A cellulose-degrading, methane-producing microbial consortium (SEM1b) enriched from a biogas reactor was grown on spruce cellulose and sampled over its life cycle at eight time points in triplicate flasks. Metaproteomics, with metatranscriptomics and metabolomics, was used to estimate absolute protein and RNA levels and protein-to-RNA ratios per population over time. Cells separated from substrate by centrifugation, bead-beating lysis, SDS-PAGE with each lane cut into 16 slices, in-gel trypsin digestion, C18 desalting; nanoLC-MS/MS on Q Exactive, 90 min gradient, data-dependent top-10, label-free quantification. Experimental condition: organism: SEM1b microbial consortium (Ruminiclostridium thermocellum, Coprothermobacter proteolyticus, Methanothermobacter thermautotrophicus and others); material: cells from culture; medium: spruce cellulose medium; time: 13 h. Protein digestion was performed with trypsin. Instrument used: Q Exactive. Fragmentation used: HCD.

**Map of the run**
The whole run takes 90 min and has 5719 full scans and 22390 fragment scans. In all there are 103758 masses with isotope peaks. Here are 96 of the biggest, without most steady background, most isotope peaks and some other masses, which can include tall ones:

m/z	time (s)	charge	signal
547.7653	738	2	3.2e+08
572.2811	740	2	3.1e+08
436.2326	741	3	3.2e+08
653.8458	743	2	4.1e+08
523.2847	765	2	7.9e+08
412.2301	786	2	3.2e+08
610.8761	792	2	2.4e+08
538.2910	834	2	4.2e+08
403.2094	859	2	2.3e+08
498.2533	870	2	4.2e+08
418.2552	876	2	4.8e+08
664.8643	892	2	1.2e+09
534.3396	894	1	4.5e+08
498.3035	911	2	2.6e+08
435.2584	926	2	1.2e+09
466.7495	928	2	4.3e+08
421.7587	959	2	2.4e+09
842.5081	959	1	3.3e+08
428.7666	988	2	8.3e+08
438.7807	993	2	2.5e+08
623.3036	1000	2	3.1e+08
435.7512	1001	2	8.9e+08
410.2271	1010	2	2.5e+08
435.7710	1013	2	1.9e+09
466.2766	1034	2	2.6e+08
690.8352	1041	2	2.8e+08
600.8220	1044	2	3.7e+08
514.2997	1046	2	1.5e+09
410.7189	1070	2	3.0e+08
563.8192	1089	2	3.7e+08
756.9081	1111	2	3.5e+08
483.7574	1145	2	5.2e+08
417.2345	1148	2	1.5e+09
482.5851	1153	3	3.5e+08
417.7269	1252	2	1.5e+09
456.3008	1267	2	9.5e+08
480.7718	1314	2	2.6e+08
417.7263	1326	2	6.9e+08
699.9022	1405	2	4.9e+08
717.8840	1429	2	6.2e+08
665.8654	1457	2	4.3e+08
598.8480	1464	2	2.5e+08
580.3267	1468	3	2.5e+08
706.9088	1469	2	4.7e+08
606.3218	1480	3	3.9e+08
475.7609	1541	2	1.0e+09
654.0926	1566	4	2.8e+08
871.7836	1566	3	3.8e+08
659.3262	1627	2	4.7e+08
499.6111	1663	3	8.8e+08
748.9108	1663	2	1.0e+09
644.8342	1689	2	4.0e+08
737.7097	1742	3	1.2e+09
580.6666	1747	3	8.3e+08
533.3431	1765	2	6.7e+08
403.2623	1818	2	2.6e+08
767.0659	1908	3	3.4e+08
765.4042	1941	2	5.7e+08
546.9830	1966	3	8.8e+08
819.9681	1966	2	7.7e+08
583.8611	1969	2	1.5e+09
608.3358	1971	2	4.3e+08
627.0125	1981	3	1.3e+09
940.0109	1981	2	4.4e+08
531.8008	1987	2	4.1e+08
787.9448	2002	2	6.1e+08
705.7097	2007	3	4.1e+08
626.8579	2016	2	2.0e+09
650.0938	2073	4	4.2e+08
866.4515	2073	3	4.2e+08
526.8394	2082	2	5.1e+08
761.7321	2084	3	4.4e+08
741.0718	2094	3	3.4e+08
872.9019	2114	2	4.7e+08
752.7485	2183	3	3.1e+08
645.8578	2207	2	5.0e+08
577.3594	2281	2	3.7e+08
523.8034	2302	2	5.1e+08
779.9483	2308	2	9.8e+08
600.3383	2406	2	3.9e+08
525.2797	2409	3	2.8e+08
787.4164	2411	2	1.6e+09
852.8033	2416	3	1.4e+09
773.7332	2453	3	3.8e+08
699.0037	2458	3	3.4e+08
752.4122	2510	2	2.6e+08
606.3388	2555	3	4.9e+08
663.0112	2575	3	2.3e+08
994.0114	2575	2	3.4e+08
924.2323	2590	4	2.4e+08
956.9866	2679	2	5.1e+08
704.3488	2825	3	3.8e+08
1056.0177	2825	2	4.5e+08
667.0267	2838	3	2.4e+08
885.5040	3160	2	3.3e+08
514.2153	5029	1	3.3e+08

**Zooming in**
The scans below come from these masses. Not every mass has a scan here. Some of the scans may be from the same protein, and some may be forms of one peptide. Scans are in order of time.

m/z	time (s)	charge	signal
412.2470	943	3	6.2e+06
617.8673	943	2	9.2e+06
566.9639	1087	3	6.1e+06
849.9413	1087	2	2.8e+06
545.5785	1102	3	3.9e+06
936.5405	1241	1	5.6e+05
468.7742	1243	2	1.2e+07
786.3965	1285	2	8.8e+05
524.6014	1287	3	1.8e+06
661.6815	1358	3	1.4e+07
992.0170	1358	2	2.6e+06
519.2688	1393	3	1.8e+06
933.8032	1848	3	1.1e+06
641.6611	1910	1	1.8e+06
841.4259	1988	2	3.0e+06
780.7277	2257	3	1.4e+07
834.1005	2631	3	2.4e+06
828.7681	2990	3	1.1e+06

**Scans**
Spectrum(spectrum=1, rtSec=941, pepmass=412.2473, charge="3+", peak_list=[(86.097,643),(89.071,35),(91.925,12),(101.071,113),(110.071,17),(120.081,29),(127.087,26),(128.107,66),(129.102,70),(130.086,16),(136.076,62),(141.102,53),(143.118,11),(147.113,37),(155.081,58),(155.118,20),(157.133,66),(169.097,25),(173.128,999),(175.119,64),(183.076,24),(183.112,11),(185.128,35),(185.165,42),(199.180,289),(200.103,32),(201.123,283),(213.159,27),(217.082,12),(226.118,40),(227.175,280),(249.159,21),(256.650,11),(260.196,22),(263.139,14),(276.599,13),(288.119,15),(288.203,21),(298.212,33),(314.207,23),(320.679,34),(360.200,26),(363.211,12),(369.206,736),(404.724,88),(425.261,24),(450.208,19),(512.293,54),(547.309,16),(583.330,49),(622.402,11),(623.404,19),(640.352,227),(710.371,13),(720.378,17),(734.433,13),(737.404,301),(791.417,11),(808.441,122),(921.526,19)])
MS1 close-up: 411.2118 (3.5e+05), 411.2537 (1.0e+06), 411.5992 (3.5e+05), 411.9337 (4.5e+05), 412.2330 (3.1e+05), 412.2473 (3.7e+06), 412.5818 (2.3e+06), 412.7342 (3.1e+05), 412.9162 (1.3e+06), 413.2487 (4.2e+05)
Likeliest peptide: TVILAPGASHIR
How sure: 99%
Fragment ions: 86.097 = Imm-L/I, 110.071 = Imm-H, 127.087 = internal PG-CO, 141.102 = internal AP-CO, 155.081 = internal PG, 157.133 = internal LA-CO, 169.097 = internal AP, 173.128 = a2+, 175.119 = y1+, 183.112 = b2-H2O+, 185.128 = internal LA, 185.165 = internal VI-CO, 199.180 = internal IL-CO, 201.123 = b2+, 213.159 = internal VI, 226.118 = internal APG, 227.175 = internal IL, 256.650 = y4++, 288.203 = y2+, 298.212 = internal ILA, 314.207 = b3+, 320.679 = y6++, 360.200 = y7-H2O++, 369.206 = y7++, 404.724 = y8++, 425.261 = y3+, 450.208 = internal PGASH, 512.293 = y4+, 583.330 = y5+, 640.352 = y6+, 720.378 = y7-NH3+, 737.404 = y7+, 791.417 = y8-NH3+, 808.441 = y8+, 921.526 = y9+

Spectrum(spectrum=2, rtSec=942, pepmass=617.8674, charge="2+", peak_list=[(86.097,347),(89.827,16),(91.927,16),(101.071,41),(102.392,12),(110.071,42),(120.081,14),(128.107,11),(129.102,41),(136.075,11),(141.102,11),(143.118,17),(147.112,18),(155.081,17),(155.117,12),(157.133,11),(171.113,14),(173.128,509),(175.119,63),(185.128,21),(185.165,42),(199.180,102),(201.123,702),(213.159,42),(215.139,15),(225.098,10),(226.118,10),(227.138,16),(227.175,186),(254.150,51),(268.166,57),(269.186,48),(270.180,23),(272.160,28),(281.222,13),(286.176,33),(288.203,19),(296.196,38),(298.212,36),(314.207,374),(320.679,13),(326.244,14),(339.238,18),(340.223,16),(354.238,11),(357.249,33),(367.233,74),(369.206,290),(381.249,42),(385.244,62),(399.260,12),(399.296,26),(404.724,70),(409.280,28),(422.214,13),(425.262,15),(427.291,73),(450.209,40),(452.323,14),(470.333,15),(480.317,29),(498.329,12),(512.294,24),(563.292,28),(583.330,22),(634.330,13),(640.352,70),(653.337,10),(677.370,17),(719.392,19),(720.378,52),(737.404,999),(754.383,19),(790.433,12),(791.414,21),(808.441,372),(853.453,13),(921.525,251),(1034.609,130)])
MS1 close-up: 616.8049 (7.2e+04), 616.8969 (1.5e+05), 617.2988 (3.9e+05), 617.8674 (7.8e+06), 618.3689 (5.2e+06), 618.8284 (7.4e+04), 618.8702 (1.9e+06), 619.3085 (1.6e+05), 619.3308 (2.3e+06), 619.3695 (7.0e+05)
The same neutral mass as scan 1, at another charge and at about the same time. Recurring here: that scan's y5+, y6+, y6++, y7+, y7++, y8+, y8++ and y9+.
Likeliest peptide: TVILAPGASHIR
How sure: 99%
Fragment ions: 86.097 = Imm-L/I, 110.071 = Imm-H, 155.081 = internal PG, 157.133 = internal LA-CO, 173.128 = a2+, 175.119 = y1+, 185.128 = internal LA, 185.165 = internal VI-CO, 199.180 = internal IL-CO, 201.123 = b2+, 213.159 = internal VI, 225.098 = internal SH, 226.118 = internal APG, 227.175 = internal IL, 288.203 = y2+, 296.196 = b3-H2O+, 298.212 = internal ILA, 314.207 = b3+, 320.679 = y6++, 326.244 = internal VIL, 369.206 = y7++, 399.296 = a4+, 404.724 = y8++, 409.280 = b4-H2O+, 425.262 = y3+, 427.291 = b4+, 450.209 = internal PGASH, 470.333 = a5+, 480.317 = b5-H2O+, 498.329 = b5+, 512.294 = y4+, 563.292 = internal PGASHI, 583.330 = y5+, 640.352 = y6+, 719.392 = y7-H2O+, 720.378 = y7-NH3+, 737.404 = y7+, 790.433 = y8-H2O+, 791.414 = y8-NH3+, 808.441 = y8+, 921.525 = y9+, 1034.609 = y10+

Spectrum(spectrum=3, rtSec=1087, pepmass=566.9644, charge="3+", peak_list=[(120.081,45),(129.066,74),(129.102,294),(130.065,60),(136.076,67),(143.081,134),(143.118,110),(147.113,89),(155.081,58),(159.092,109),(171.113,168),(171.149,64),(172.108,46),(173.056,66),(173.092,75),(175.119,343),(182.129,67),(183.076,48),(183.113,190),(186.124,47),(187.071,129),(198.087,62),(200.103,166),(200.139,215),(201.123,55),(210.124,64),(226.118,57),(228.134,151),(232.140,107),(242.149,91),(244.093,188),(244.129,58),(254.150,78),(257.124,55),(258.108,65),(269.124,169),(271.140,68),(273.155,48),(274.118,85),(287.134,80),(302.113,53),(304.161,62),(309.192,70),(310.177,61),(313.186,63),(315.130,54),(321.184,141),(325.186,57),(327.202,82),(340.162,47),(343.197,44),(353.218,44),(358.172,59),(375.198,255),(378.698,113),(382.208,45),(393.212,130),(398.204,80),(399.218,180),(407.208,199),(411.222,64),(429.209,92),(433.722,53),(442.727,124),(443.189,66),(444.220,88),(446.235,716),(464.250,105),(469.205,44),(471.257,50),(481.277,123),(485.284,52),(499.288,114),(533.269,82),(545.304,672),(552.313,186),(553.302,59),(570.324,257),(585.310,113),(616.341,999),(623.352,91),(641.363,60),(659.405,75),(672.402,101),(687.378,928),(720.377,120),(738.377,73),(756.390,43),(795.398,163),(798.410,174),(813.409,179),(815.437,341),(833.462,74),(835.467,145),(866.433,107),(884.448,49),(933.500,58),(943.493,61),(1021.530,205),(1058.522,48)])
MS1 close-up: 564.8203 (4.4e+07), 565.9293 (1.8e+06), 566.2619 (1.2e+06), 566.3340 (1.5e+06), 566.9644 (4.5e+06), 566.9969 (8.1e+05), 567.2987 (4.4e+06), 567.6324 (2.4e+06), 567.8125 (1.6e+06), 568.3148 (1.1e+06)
Likeliest peptide: QVVTAAADGAQAAVAAER
How sure: 99%
Fragment ions: 129.066 = internal GA, 143.081 = internal AA, 143.118 = internal AV-CO, 155.081 = internal TA-H2O, 171.113 = internal AV, 172.108 = internal AQ-CO, 173.056 = internal DG, 173.092 = internal TA, 175.119 = y1+, 183.113 = internal VT-H2O, 187.071 = internal AD, 200.103 = internal AQ, 200.139 = a2+, 201.123 = internal VT, 210.124 = b2-H2O+, 226.118 = internal TAA-H2O, 228.134 = b2+, 242.149 = internal AAV, 244.093 = internal ADG, 244.129 = internal TAA, 257.124 = internal GAQ, 258.108 = internal AAD, 271.140 = internal AQA, 273.155 = y5++, 287.134 = y2-NH3+, 304.161 = y2+, 309.192 = b3-H2O+, 310.177 = b3-NH3+, 313.186 = internal AAVA, 315.130 = internal AADG, 327.202 = b3+, 343.197 = internal VTAA, 358.172 = y3-NH3+, 375.198 = y3+, 399.218 = y8-H2O++, 411.222 = b4-NH3+, 429.209 = y4-NH3+, 446.235 = y4+, 481.277 = b5-H2O+, 499.288 = b5+, 545.304 = y5+, 552.313 = b6-H2O+, 553.302 = b6-NH3+, 570.324 = b6+, 616.341 = y6+, 623.352 = b7-H2O+, 641.363 = b7+, 687.378 = y7+, 738.377 = b8-H2O+, 756.390 = b8+, 795.398 = b9-H2O+, 798.410 = y8-NH3+, 813.409 = b9+, 815.437 = y8+, 866.433 = b10-H2O+, 884.448 = b10+, 943.493 = y10+, 1058.522 = y11+

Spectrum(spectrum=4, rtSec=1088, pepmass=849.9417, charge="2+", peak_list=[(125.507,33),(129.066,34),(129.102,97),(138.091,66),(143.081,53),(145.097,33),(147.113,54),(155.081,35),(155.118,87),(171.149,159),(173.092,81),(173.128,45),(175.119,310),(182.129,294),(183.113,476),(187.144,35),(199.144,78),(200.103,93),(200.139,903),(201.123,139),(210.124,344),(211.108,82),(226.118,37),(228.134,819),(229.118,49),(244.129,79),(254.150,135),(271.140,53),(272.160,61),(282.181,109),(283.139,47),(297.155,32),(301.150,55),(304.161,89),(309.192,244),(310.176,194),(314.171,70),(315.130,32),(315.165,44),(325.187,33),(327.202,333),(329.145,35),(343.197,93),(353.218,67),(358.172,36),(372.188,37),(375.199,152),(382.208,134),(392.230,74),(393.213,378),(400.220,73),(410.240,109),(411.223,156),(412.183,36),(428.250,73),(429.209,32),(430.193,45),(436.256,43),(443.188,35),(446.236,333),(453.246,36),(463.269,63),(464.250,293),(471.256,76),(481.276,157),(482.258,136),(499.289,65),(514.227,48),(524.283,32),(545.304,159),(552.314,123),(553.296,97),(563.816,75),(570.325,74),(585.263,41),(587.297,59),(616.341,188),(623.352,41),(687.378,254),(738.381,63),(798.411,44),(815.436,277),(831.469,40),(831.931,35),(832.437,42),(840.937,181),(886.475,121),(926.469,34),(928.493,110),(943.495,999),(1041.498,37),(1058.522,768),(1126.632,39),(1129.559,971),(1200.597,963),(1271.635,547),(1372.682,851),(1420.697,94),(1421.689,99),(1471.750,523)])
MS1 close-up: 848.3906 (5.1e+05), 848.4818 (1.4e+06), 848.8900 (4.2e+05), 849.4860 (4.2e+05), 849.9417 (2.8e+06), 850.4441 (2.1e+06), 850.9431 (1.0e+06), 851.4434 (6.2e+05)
The same neutral mass as scan 3, in a different charge state and at about the same time. The peaks in common include scan 3's y3+, y4+, y5+, y6+, y7+, y8+, y10+ and y11+.
Likeliest peptide: QVVTAAADGAQAAVAAER
How sure: 99%
Fragment ions: 129.066 = internal GA, 143.081 = internal AA, 145.097 = internal TA-CO, 155.081 = internal TA-H2O, 171.149 = internal VV-CO, 173.092 = internal TA, 173.128 = internal VT-CO, 175.119 = y1+, 183.113 = internal VT-H2O, 199.144 = internal VV, 200.103 = internal AQ, 200.139 = a2+, 201.123 = internal VT, 210.124 = b2-H2O+, 211.108 = b2-NH3+, 226.118 = internal TAA-H2O, 228.134 = b2+, 244.129 = internal TAA, 254.150 = internal VTA-H2O, 271.140 = internal AQA, 272.160 = internal VTA, 304.161 = y2+, 309.192 = b3-H2O+, 310.176 = b3-NH3+, 315.130 = internal AADG, 315.165 = internal TAAA, 327.202 = b3+, 329.145 = internal AAAD, 343.197 = internal VTAA, 358.172 = y3-NH3+, 375.199 = y3+, 410.240 = b4-H2O+, 411.223 = b4-NH3+, 428.250 = b4+, 429.209 = y4-NH3+, 446.236 = y4+, 481.276 = b5-H2O+, 482.258 = b5-NH3+, 499.289 = b5+, 545.304 = y5+, 552.314 = b6-H2O+, 553.296 = b6-NH3+, 570.325 = b6+, 616.341 = y6+, 623.352 = b7-H2O+, 687.378 = y7+, 738.381 = b8-H2O+, 798.411 = y8-NH3+, 815.436 = y8+, 840.937 = p-H2O++, 886.475 = y9+, 926.469 = y10-NH3+, 943.495 = y10+, 1041.498 = y11-NH3+, 1058.522 = y11+, 1129.559 = y12+, 1200.597 = y13+, 1271.635 = y14+, 1372.682 = y15+, 1471.750 = y16+

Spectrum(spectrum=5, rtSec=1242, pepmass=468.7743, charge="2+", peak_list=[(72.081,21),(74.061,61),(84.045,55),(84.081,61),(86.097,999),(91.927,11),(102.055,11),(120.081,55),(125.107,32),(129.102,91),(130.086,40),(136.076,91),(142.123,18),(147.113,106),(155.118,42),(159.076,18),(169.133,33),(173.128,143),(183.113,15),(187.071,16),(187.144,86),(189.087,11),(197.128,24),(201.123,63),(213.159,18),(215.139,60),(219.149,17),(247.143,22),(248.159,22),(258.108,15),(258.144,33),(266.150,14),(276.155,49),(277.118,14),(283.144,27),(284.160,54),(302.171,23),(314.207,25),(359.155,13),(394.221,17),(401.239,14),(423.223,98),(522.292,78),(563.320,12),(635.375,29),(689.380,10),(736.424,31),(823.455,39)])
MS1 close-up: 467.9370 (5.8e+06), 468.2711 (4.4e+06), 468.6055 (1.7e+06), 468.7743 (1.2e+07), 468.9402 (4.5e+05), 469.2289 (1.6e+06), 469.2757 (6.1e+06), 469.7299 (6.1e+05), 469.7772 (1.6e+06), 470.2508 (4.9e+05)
Likeliest peptide: LSTIVFEK
How sure: 99%
Fragment ions: 72.081 = Imm-V, 74.061 = Imm-T, 84.045 = Imm-E-H2O, 84.081 = Imm-K-NH3, 86.097 = Imm-L/I, 102.055 = Imm-E, 120.081 = Imm-F, 129.102 = y1-H2O+, 130.086 = y1-NH3+, 147.113 = y1+, 173.128 = a2+, 183.113 = b2-H2O+, 187.144 = internal TI-CO, 189.087 = internal ST, 197.128 = internal TI-H2O, 201.123 = b2+, 213.159 = internal IV, 215.139 = internal TI, 219.149 = internal VF-CO, 247.143 = internal VF, 258.144 = y2-H2O+, 276.155 = y2+, 277.118 = internal FE, 284.160 = b3-H2O+, 302.171 = b3+, 314.207 = internal TIV, 401.239 = internal STIV, 423.223 = y3+, 522.292 = y4+, 635.375 = y5+, 736.424 = y6+, 823.455 = y7+

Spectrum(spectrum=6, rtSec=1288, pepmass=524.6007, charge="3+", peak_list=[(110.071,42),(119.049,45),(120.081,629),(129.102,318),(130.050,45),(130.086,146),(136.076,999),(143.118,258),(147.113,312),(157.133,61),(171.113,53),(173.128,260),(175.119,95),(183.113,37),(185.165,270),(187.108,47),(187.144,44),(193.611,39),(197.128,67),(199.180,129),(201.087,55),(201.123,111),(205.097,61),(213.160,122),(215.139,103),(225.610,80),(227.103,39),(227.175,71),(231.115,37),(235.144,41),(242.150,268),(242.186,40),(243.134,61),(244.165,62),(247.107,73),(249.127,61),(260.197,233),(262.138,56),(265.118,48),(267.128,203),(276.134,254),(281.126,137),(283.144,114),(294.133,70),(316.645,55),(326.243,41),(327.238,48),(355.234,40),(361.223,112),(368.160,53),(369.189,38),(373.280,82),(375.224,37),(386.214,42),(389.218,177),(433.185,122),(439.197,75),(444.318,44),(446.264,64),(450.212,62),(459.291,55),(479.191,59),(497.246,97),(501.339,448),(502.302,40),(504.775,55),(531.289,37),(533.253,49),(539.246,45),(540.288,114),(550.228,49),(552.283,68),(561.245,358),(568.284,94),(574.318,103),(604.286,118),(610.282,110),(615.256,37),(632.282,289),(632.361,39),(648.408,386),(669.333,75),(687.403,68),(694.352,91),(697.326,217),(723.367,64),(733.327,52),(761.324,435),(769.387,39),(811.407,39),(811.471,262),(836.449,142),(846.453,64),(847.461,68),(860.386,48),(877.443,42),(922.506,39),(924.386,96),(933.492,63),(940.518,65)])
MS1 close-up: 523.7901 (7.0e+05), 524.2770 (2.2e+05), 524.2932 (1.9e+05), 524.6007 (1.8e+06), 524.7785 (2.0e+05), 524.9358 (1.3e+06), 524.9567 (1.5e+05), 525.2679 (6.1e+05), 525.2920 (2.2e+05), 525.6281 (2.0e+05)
Likeliest peptide: M[Oxidation]REQAEYFGALIK
How sure: 99%
Fragment ions: 120.081 = Imm-F, 129.102 = y1-H2O+, 130.086 = y1-NH3+, 136.076 = Imm-Y, 147.113 = y1+, 187.144 = y3++, 199.180 = internal LI-CO, 201.087 = internal AE, 205.097 = internal FG, 227.175 = internal LI, 242.150 = internal GAL, 242.186 = y2-H2O+, 260.197 = y2+, 276.134 = internal FGA, 281.126 = b4++, 316.645 = b5++, 355.234 = internal GALI, 368.160 = internal YFG, 369.189 = b3-CH4SO+, 373.280 = y3+, 389.218 = internal FGAL, 433.185 = b3+, 439.197 = internal YFGA, 444.318 = y4+, 497.246 = b4-CH4SO+, 501.339 = y5+, 533.253 = a4+, 561.245 = b4+, 568.284 = b5-CH4SO+, 604.286 = a5+, 615.256 = b5-NH3+, 632.282 = b5+, 648.408 = y6+, 697.326 = b6-CH4SO+, 733.327 = a6+, 761.324 = b6+, 811.471 = y7+, 860.386 = b7-CH4SO+, 922.506 = y8-H2O+, 924.386 = b7+, 940.518 = y8+
Looks chimeric with: LSDVSGILDK, 2+, precursor 523.79. Ions: 201.123 = b2+, 262.138 = y2+, 375.224 = y3+, 632.361 = y6+, 846.453 = y8+, 933.492 = y9+

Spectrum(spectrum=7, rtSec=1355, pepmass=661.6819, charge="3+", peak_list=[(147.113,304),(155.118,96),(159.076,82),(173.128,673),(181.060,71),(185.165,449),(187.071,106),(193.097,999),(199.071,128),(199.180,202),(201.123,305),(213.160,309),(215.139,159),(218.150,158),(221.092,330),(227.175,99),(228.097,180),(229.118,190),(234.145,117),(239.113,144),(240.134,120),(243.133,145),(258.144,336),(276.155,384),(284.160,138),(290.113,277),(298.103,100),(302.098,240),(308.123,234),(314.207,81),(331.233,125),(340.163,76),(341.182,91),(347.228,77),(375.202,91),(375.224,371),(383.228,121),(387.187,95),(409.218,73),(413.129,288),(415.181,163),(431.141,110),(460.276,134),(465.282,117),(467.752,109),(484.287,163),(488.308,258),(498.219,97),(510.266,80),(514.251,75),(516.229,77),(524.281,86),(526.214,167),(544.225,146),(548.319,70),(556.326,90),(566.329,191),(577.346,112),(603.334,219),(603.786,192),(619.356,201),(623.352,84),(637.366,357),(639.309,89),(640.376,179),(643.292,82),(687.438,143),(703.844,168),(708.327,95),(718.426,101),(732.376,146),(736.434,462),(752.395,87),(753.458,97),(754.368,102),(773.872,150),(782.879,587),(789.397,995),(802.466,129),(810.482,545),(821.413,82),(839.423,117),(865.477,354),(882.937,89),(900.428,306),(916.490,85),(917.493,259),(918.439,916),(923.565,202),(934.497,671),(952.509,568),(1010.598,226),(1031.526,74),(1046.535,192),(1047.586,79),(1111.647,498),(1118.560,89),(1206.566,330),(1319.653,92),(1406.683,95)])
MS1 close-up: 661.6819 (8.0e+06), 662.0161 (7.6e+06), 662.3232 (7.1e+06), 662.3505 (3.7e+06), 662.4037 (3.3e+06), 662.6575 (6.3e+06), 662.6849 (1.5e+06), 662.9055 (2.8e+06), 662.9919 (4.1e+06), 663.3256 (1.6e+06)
Likeliest peptide: ILTHTAVESIEGEDLVEK
How sure: 99%
Fragment ions: 147.113 = y1+, 199.180 = a2+, 227.175 = b2+, 258.144 = y2-H2O+, 276.155 = y2+, 302.098 = internal GED, 340.163 = internal THT, 375.224 = y3+, 387.187 = internal AVES, 409.218 = internal HTAV, 415.181 = internal GEDL, 431.141 = internal EGED, 465.282 = b4+, 467.752 = b9-H2O++, 488.308 = y4+, 548.319 = b5-H2O+, 566.329 = b5+, 603.334 = y5+, 619.356 = b6-H2O+, 637.366 = b6+, 718.426 = b7-H2O+, 732.376 = y6+, 736.434 = b7+, 789.397 = y7+, 865.477 = b8+, 900.428 = y8-H2O+, 918.439 = y8+, 934.497 = b9-H2O+, 952.509 = b9+, 1031.526 = y9+, 1047.586 = b10-H2O+, 1118.560 = y10+
Looks chimeric with: GYSIGTSLC[Carbamidomethyl]EDDKVELAK, 3+, precursor 662.32. Ions: 218.150 = y2+, 221.092 = b2+, 308.123 = b3+, 331.233 = y3+, 460.276 = y4+, 687.438 = y6+, 802.466 = y7+, 917.493 = y8+, 1046.535 = y9+, 1206.566 = y10+, 1319.653 = y11+, 1406.683 = y12+

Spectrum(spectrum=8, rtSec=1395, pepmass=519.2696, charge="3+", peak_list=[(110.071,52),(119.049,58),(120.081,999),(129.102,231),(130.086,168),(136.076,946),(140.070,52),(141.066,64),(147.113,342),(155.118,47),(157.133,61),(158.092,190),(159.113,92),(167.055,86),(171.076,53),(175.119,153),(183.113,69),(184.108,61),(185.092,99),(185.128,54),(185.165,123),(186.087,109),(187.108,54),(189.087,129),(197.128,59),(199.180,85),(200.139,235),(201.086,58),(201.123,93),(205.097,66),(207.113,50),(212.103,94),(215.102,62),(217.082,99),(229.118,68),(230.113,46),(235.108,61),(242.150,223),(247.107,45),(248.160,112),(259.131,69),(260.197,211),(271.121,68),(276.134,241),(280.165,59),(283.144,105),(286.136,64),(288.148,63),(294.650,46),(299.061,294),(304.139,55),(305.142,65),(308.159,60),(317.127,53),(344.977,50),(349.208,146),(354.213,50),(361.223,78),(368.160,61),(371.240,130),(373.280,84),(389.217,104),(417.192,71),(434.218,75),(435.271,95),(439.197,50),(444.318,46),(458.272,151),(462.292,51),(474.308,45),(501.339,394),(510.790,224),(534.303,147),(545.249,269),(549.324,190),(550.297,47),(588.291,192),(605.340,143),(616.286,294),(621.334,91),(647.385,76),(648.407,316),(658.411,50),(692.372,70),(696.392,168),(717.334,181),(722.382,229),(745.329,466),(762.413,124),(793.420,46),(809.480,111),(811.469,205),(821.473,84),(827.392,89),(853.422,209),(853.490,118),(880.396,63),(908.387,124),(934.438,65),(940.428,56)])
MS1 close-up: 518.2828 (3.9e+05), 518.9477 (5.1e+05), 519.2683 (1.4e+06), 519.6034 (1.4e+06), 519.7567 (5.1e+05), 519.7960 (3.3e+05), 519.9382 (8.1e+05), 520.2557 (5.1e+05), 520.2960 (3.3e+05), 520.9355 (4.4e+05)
Relative to scan 6, this peptide measures about 15.99 Da lighter. The peaks in common include that scan's y1+, y2+, y3+, y4+, y5+, y6+ and y7+. Shifted by that mass: scan 6's b3+ to 417.192, b4+ to 545.249, b5+ to 616.286, b6+ to 745.329, b7+ to 908.387.
Likeliest peptide: MREQAEYFGALIK
How sure: 99%
Fragment ions: 120.081 = Imm-F, 129.102 = y1-H2O+, 130.086 = y1-NH3+, 136.076 = Imm-Y, 147.113 = y1+, 242.150 = internal GAL, 260.197 = y2+, 271.121 = b2-NH3+, 276.134 = internal FGA, 288.148 = b2+, 368.160 = internal YFG, 373.280 = y3+, 389.217 = internal FGAL, 417.192 = b3+, 439.197 = internal YFGA, 444.318 = y4+, 501.339 = y5+, 545.249 = b4+, 588.291 = a5+, 616.286 = b5+, 648.407 = y6+, 717.334 = a6+, 745.329 = b6+, 811.469 = y7+, 880.396 = a7+, 908.387 = b7+

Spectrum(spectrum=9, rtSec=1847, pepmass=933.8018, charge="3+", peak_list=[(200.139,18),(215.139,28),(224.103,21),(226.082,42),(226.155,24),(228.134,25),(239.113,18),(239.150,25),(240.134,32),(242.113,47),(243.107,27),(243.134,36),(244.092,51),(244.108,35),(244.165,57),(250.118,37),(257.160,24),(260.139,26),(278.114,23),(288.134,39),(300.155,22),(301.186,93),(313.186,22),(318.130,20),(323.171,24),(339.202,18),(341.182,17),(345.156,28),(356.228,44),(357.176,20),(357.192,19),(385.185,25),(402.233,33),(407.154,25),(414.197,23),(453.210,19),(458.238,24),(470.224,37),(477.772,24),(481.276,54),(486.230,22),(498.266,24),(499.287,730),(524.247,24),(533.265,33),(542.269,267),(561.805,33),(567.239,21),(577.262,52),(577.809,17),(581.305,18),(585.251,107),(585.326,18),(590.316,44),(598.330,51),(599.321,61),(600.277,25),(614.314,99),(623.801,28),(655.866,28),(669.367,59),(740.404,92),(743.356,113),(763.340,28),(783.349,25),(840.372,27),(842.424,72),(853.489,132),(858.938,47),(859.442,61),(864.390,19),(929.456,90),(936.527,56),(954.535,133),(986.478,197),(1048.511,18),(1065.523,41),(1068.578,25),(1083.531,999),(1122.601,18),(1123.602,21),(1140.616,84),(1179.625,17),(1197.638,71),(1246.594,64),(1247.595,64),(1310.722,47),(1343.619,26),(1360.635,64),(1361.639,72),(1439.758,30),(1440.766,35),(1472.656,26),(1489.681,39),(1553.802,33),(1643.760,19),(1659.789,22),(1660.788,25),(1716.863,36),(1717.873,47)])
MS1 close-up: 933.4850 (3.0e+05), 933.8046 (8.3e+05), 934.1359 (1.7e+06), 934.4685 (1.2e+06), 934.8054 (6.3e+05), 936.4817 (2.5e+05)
Likeliest peptide: KQVGGQAALTWGLENYPGSVEDPTGPK
How sure: 99%
Fragment ions: 200.139 = internal QV-CO, 215.139 = internal LT, 224.103 = internal PGS-H2O, 226.082 = internal EN-H2O, 226.155 = y2-H2O+, 228.134 = internal QV, 239.150 = b2-H2O+, 240.134 = b2-NH3+, 242.113 = internal PGS, 243.107 = internal GGQ, 243.134 = internal LE, 244.092 = internal EN, 244.108 = internal WG, 244.165 = y2+, 250.118 = internal NY-CO, 257.160 = b2+, 260.139 = internal TW-CO, 278.114 = internal NY, 288.134 = internal TW, 300.155 = internal GLE, 301.186 = y3+, 339.202 = b3-NH3+, 341.182 = internal PGSV, 345.156 = internal TWG, 356.228 = b3+, 357.176 = internal LEN, 357.192 = internal WGL, 402.233 = y4+, 407.154 = internal ENY, 414.197 = internal GLEN, 458.238 = internal LTWG, 470.224 = internal PGSVE, 477.772 = b10++, 481.276 = y5-H2O+, 486.230 = internal WGLE, 499.287 = y5+, 533.265 = y11-H2O++, 542.269 = y11++, 561.805 = b11-H2O++, 581.305 = b6-NH3+, 585.251 = internal PGSVED, 590.316 = b12-H2O++, 598.330 = b6+, 599.321 = b12++, 614.314 = y6+, 623.801 = y12++, 655.866 = b13++, 669.367 = b7+, 740.404 = b8+, 743.356 = y7+, 842.424 = y8+, 853.489 = b9+, 858.938 = b16++, 859.442 = b16++ 13C, 929.456 = y9+, 936.527 = b10-H2O+, 954.535 = b10+, 986.478 = y10+, 1065.523 = y11-H2O+, 1083.531 = y11+, 1122.601 = b11-H2O+, 1123.602 = b11-H2O+ 13C, 1140.616 = b11+, 1179.625 = b12-H2O+, 1197.638 = b12+, 1246.594 = y12+, 1247.595 = y12+ 13C, 1310.722 = b13+, 1343.619 = y13-NH3+, 1360.635 = y13+, 1361.639 = y13+ 13C, 1439.758 = b14+, 1440.766 = b14+ 13C, 1472.656 = y14-NH3+, 1489.681 = y14+, 1553.802 = b15+, 1659.789 = y16+, 1660.788 = y16+ 13C, 1716.863 = b16+, 1717.873 = b16+ 13C

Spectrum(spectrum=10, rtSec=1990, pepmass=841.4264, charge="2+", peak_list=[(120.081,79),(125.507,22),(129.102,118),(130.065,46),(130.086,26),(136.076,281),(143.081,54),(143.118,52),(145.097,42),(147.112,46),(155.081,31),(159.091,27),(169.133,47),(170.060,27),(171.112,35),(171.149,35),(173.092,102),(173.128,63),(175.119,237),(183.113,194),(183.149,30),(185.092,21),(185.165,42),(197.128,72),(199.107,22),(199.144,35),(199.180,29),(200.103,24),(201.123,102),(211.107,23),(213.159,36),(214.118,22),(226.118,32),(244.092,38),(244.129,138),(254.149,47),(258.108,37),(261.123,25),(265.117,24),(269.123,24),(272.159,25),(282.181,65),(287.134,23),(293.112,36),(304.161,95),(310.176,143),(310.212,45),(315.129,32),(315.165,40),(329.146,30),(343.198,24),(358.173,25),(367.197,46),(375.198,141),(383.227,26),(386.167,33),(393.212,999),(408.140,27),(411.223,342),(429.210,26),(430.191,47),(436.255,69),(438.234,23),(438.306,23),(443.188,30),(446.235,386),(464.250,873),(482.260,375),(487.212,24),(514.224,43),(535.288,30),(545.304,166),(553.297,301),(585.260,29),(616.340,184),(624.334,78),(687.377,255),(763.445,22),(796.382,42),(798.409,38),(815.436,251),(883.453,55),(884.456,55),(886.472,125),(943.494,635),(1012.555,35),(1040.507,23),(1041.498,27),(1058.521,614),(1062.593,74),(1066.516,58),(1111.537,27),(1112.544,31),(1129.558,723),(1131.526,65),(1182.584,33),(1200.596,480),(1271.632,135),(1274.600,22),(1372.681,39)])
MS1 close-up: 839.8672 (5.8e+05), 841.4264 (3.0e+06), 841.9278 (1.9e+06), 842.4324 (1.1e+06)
Relative to scan 4, the neutral mass is about 17.03 Da lighter. Shared peaks include that scan's y8+, y9+, y10+, y11+, y12+, y13+, y14+ and y15+. Moved by the same mass: that scan's b2+ to 211.107, b3+ to 310.176, b4+ to 411.223, b5+ to 482.260, b6+ to 553.297.
Likeliest peptide: [Gln->pyro-Glu]-QVVTAAADGAQAAVAAER
How sure: 99%
Fragment ions: 143.081 = internal AA, 143.118 = internal AV-CO, 145.097 = internal TA-CO, 155.081 = internal TA-H2O, 171.112 = internal AV, 171.149 = internal VV-CO, 173.092 = internal TA, 173.128 = internal VT-CO, 175.119 = y1+, 183.113 = a2+, 199.144 = internal VV, 200.103 = internal AQ, 201.123 = internal VT, 211.107 = b2+, 214.118 = internal AAA, 226.118 = internal TAA-H2O, 244.092 = internal ADG, 244.129 = internal TAA, 254.149 = internal VTA-H2O, 258.108 = internal AAD, 272.159 = internal VTA, 282.181 = a3+, 287.134 = y2-NH3+, 304.161 = y2+, 310.176 = b3+, 315.129 = internal AADG, 315.165 = internal TAAA, 329.146 = internal AAAD, 343.198 = internal VTAA, 358.173 = y3-NH3+, 375.198 = y3+, 383.227 = a4+, 393.212 = b4-H2O+, 411.223 = b4+, 429.210 = y4-NH3+, 446.235 = y4+, 464.250 = b5-H2O+, 482.260 = b5+, 535.288 = b6-H2O+, 545.304 = y5+, 553.297 = b6+, 616.340 = y6+, 624.334 = b7+, 687.377 = y7+, 796.382 = b9+, 798.409 = y8-NH3+, 815.436 = y8+, 886.472 = y9+, 943.494 = y10+, 1040.507 = y11-H2O+, 1041.498 = y11-NH3+, 1058.521 = y11+, 1066.516 = b12+, 1111.537 = y12-H2O+, 1112.544 = y12-H2O+ 13C, 1129.558 = y12+, 1182.584 = y13-H2O+, 1200.596 = y13+, 1271.632 = y14+, 1372.681 = y15+

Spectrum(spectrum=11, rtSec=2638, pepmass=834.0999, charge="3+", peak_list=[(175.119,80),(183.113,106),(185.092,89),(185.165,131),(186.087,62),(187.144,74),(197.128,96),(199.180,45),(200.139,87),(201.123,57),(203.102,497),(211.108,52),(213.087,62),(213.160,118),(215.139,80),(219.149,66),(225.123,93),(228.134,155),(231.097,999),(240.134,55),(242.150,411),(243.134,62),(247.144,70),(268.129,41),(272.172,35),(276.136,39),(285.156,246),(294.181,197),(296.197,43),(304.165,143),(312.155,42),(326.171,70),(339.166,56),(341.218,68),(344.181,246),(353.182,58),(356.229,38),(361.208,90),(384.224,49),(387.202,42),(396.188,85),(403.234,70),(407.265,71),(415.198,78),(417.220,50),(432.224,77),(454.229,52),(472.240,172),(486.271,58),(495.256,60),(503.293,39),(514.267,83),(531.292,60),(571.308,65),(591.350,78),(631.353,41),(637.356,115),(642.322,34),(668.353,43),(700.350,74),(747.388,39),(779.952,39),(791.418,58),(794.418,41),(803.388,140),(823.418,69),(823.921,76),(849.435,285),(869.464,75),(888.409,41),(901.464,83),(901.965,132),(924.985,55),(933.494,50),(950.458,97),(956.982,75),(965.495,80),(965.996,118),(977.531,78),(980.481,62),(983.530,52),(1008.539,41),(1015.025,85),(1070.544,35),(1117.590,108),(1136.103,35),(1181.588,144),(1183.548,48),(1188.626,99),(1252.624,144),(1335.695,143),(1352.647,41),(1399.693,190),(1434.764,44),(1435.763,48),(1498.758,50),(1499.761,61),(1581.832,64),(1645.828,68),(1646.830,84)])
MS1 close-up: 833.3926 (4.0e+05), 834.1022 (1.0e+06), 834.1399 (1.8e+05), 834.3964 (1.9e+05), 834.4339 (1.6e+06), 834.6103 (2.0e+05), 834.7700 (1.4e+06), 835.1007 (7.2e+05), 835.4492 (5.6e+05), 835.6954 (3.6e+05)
Likeliest peptide: TELQVQGVFVFAGM[Oxidation]KPDTELFK
How sure: 99%
Fragment ions: 186.087 = internal QG, 200.139 = internal QV-CO, 203.102 = a2+, 213.087 = b2-H2O+, 215.139 = internal EL-CO, 219.149 = internal VF-CO, 225.123 = internal EL-H2O, 228.134 = internal QV, 231.097 = b2+, 242.150 = internal LQ, 243.134 = internal EL, 247.144 = internal VF, 276.136 = internal M[Oxidation]K, 285.156 = internal VQG, 294.181 = y2+, 304.165 = internal GVF, 326.171 = b3-H2O+, 341.218 = internal LQV, 344.181 = b3+, 384.224 = internal VQGV, 403.234 = internal GVFV, 407.265 = y3+, 432.224 = internal QGVF, 454.229 = b4-H2O+, 472.240 = b4+, 571.308 = b5+, 637.356 = y5+, 668.353 = y12-CH4SO++, 700.350 = y12++, 791.418 = y14-CH4SO++, 823.418 = y14++, 823.921 = y14++ 13C, 849.435 = y7+, 869.464 = y16-CH4SO++, 901.464 = y16++, 901.965 = y16++ 13C, 933.494 = y17-CH4SO++, 956.982 = y17-NH3++, 965.495 = y17++, 965.996 = y17++ 13C, 977.531 = y8+, 1015.025 = y18++, 1070.544 = y19-NH3++, 1117.590 = y10-CH4SO+, 1181.588 = y10+, 1188.626 = y11-CH4SO+, 1252.624 = y11+, 1335.695 = y12-CH4SO+, 1399.693 = y12+, 1434.764 = y13-CH4SO+, 1435.763 = y13-CH4SO+ 13C, 1498.758 = y13+, 1499.761 = y13+ 13C, 1581.832 = y14-CH4SO+, 1645.828 = y14+, 1646.830 = y14+ 13C

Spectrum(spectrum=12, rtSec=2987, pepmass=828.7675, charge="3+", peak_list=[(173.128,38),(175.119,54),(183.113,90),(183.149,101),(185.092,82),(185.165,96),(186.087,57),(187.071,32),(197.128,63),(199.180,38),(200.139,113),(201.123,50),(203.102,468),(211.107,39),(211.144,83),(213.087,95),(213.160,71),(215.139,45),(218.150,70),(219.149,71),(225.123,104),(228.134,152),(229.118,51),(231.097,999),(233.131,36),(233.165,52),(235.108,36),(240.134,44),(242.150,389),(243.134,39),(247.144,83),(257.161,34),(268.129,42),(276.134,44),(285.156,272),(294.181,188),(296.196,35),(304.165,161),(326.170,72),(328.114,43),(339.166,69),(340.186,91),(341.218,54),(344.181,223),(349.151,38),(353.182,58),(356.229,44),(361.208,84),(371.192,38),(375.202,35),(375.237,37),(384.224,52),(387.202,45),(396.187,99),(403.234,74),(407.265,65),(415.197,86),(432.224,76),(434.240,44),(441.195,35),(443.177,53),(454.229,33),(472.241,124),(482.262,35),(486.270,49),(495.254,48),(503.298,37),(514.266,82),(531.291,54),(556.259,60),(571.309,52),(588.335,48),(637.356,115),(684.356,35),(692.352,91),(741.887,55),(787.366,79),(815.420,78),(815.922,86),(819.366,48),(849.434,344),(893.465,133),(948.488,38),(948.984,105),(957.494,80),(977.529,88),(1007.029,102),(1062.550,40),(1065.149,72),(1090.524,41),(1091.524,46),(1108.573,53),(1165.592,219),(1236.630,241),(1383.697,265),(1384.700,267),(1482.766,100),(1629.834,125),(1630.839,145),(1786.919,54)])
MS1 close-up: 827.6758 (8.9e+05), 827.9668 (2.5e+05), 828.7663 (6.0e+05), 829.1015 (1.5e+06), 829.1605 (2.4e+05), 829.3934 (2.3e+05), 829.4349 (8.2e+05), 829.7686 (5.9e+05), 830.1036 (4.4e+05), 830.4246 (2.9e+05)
Compared with scan 11, this peptide measures about 16.00 Da lighter. Recurring here: scan 11's b3+, b4+, b5+, y2+, y3+, y5+, y7+ and y8+. Moved by the same mass, divided by the ion's charge: that scan's y10+ to 1165.592, y11+ to 1236.630, y12+ to 1383.697, y12++ to 692.352, y13+ to 1482.766.
Likeliest peptide: TELQVQGVFVFAGMKPDTELFK
How sure: 99%
Fragment ions: 186.087 = internal QG, 200.139 = internal QV-CO, 203.102 = a2+, 213.087 = b2-H2O+, 215.139 = internal EL-CO, 219.149 = internal VF-CO, 225.123 = internal EL-H2O, 228.134 = internal QV, 231.097 = b2+, 242.150 = internal LQ, 243.134 = internal EL, 247.144 = internal VF, 276.134 = internal FAG, 285.156 = internal VQG, 294.181 = y2+, 304.165 = internal GVF, 326.170 = b3-H2O+, 341.218 = internal LQV, 344.181 = b3+, 353.182 = internal ELQ-H2O, 371.192 = internal ELQ, 375.202 = internal VFAG, 384.224 = internal VQGV, 403.234 = internal GVFV, 407.265 = y3+, 432.224 = internal QGVF, 443.177 = internal PDTE, 454.229 = b4-H2O+, 472.241 = b4+, 556.259 = internal PDTEL, 571.309 = b5+, 637.356 = y5+, 692.352 = y12++, 741.887 = y13++, 815.420 = y14++, 815.922 = y14++ 13C, 849.434 = y7+, 893.465 = y16++, 948.488 = y17-H2O++, 948.984 = y17-NH3++, 957.494 = y17++, 977.529 = y8+, 1007.029 = y18++, 1062.550 = y19-NH3++, 1108.573 = y9+, 1165.592 = y10+, 1236.630 = y11+, 1383.697 = y12+, 1384.700 = y12+ 13C, 1482.766 = y13+, 1629.834 = y14+, 1630.839 = y14+ 13C

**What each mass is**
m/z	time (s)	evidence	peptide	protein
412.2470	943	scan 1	TVILAPGASHIR	trxB1
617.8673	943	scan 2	TVILAPGASHIR	trxB1
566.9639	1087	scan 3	QVVTAAADGAQAAVAAER	trxB1
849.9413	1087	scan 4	QVVTAAADGAQAAVAAER	trxB1
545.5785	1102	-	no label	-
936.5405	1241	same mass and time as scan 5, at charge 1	LSTIVFEK	trxB1
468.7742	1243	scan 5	LSTIVFEK	trxB1
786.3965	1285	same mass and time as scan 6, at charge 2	M[Oxidation]REQAEYFGALIK	trxB1
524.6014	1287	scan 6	M[Oxidation]REQAEYFGALIK	trxB1
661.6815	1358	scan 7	ILTHTAVESIEGEDLVEK	trxB1
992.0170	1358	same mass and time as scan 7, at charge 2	ILTHTAVESIEGEDLVEK	trxB1
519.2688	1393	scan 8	MREQAEYFGALIK	trxB1
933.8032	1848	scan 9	KQVGGQAALTWGLENYPGSVEDPTGPK	trxB1
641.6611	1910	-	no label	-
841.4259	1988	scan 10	[Gln->pyro-Glu]-QVVTAAADGAQAAVAAER	trxB1
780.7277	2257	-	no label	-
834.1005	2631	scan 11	TELQVQGVFVFAGM[Oxidation]KPDTELFK	trxB1
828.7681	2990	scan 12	TELQVQGVFVFAGMKPDTELFK	trxB1

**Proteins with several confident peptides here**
- Scans 1, 2, 3, 4, 5, 6, 7, 8, 9, 10, 11 and 12: 7 peptides of Thioredoxin reductase (trxB1, B5Y741, Coprothermobacter proteolyticus). These scans cover residues 28-62, 67-79, 106-117, 197-214, 226-247 and 284-301 of its 309 residues.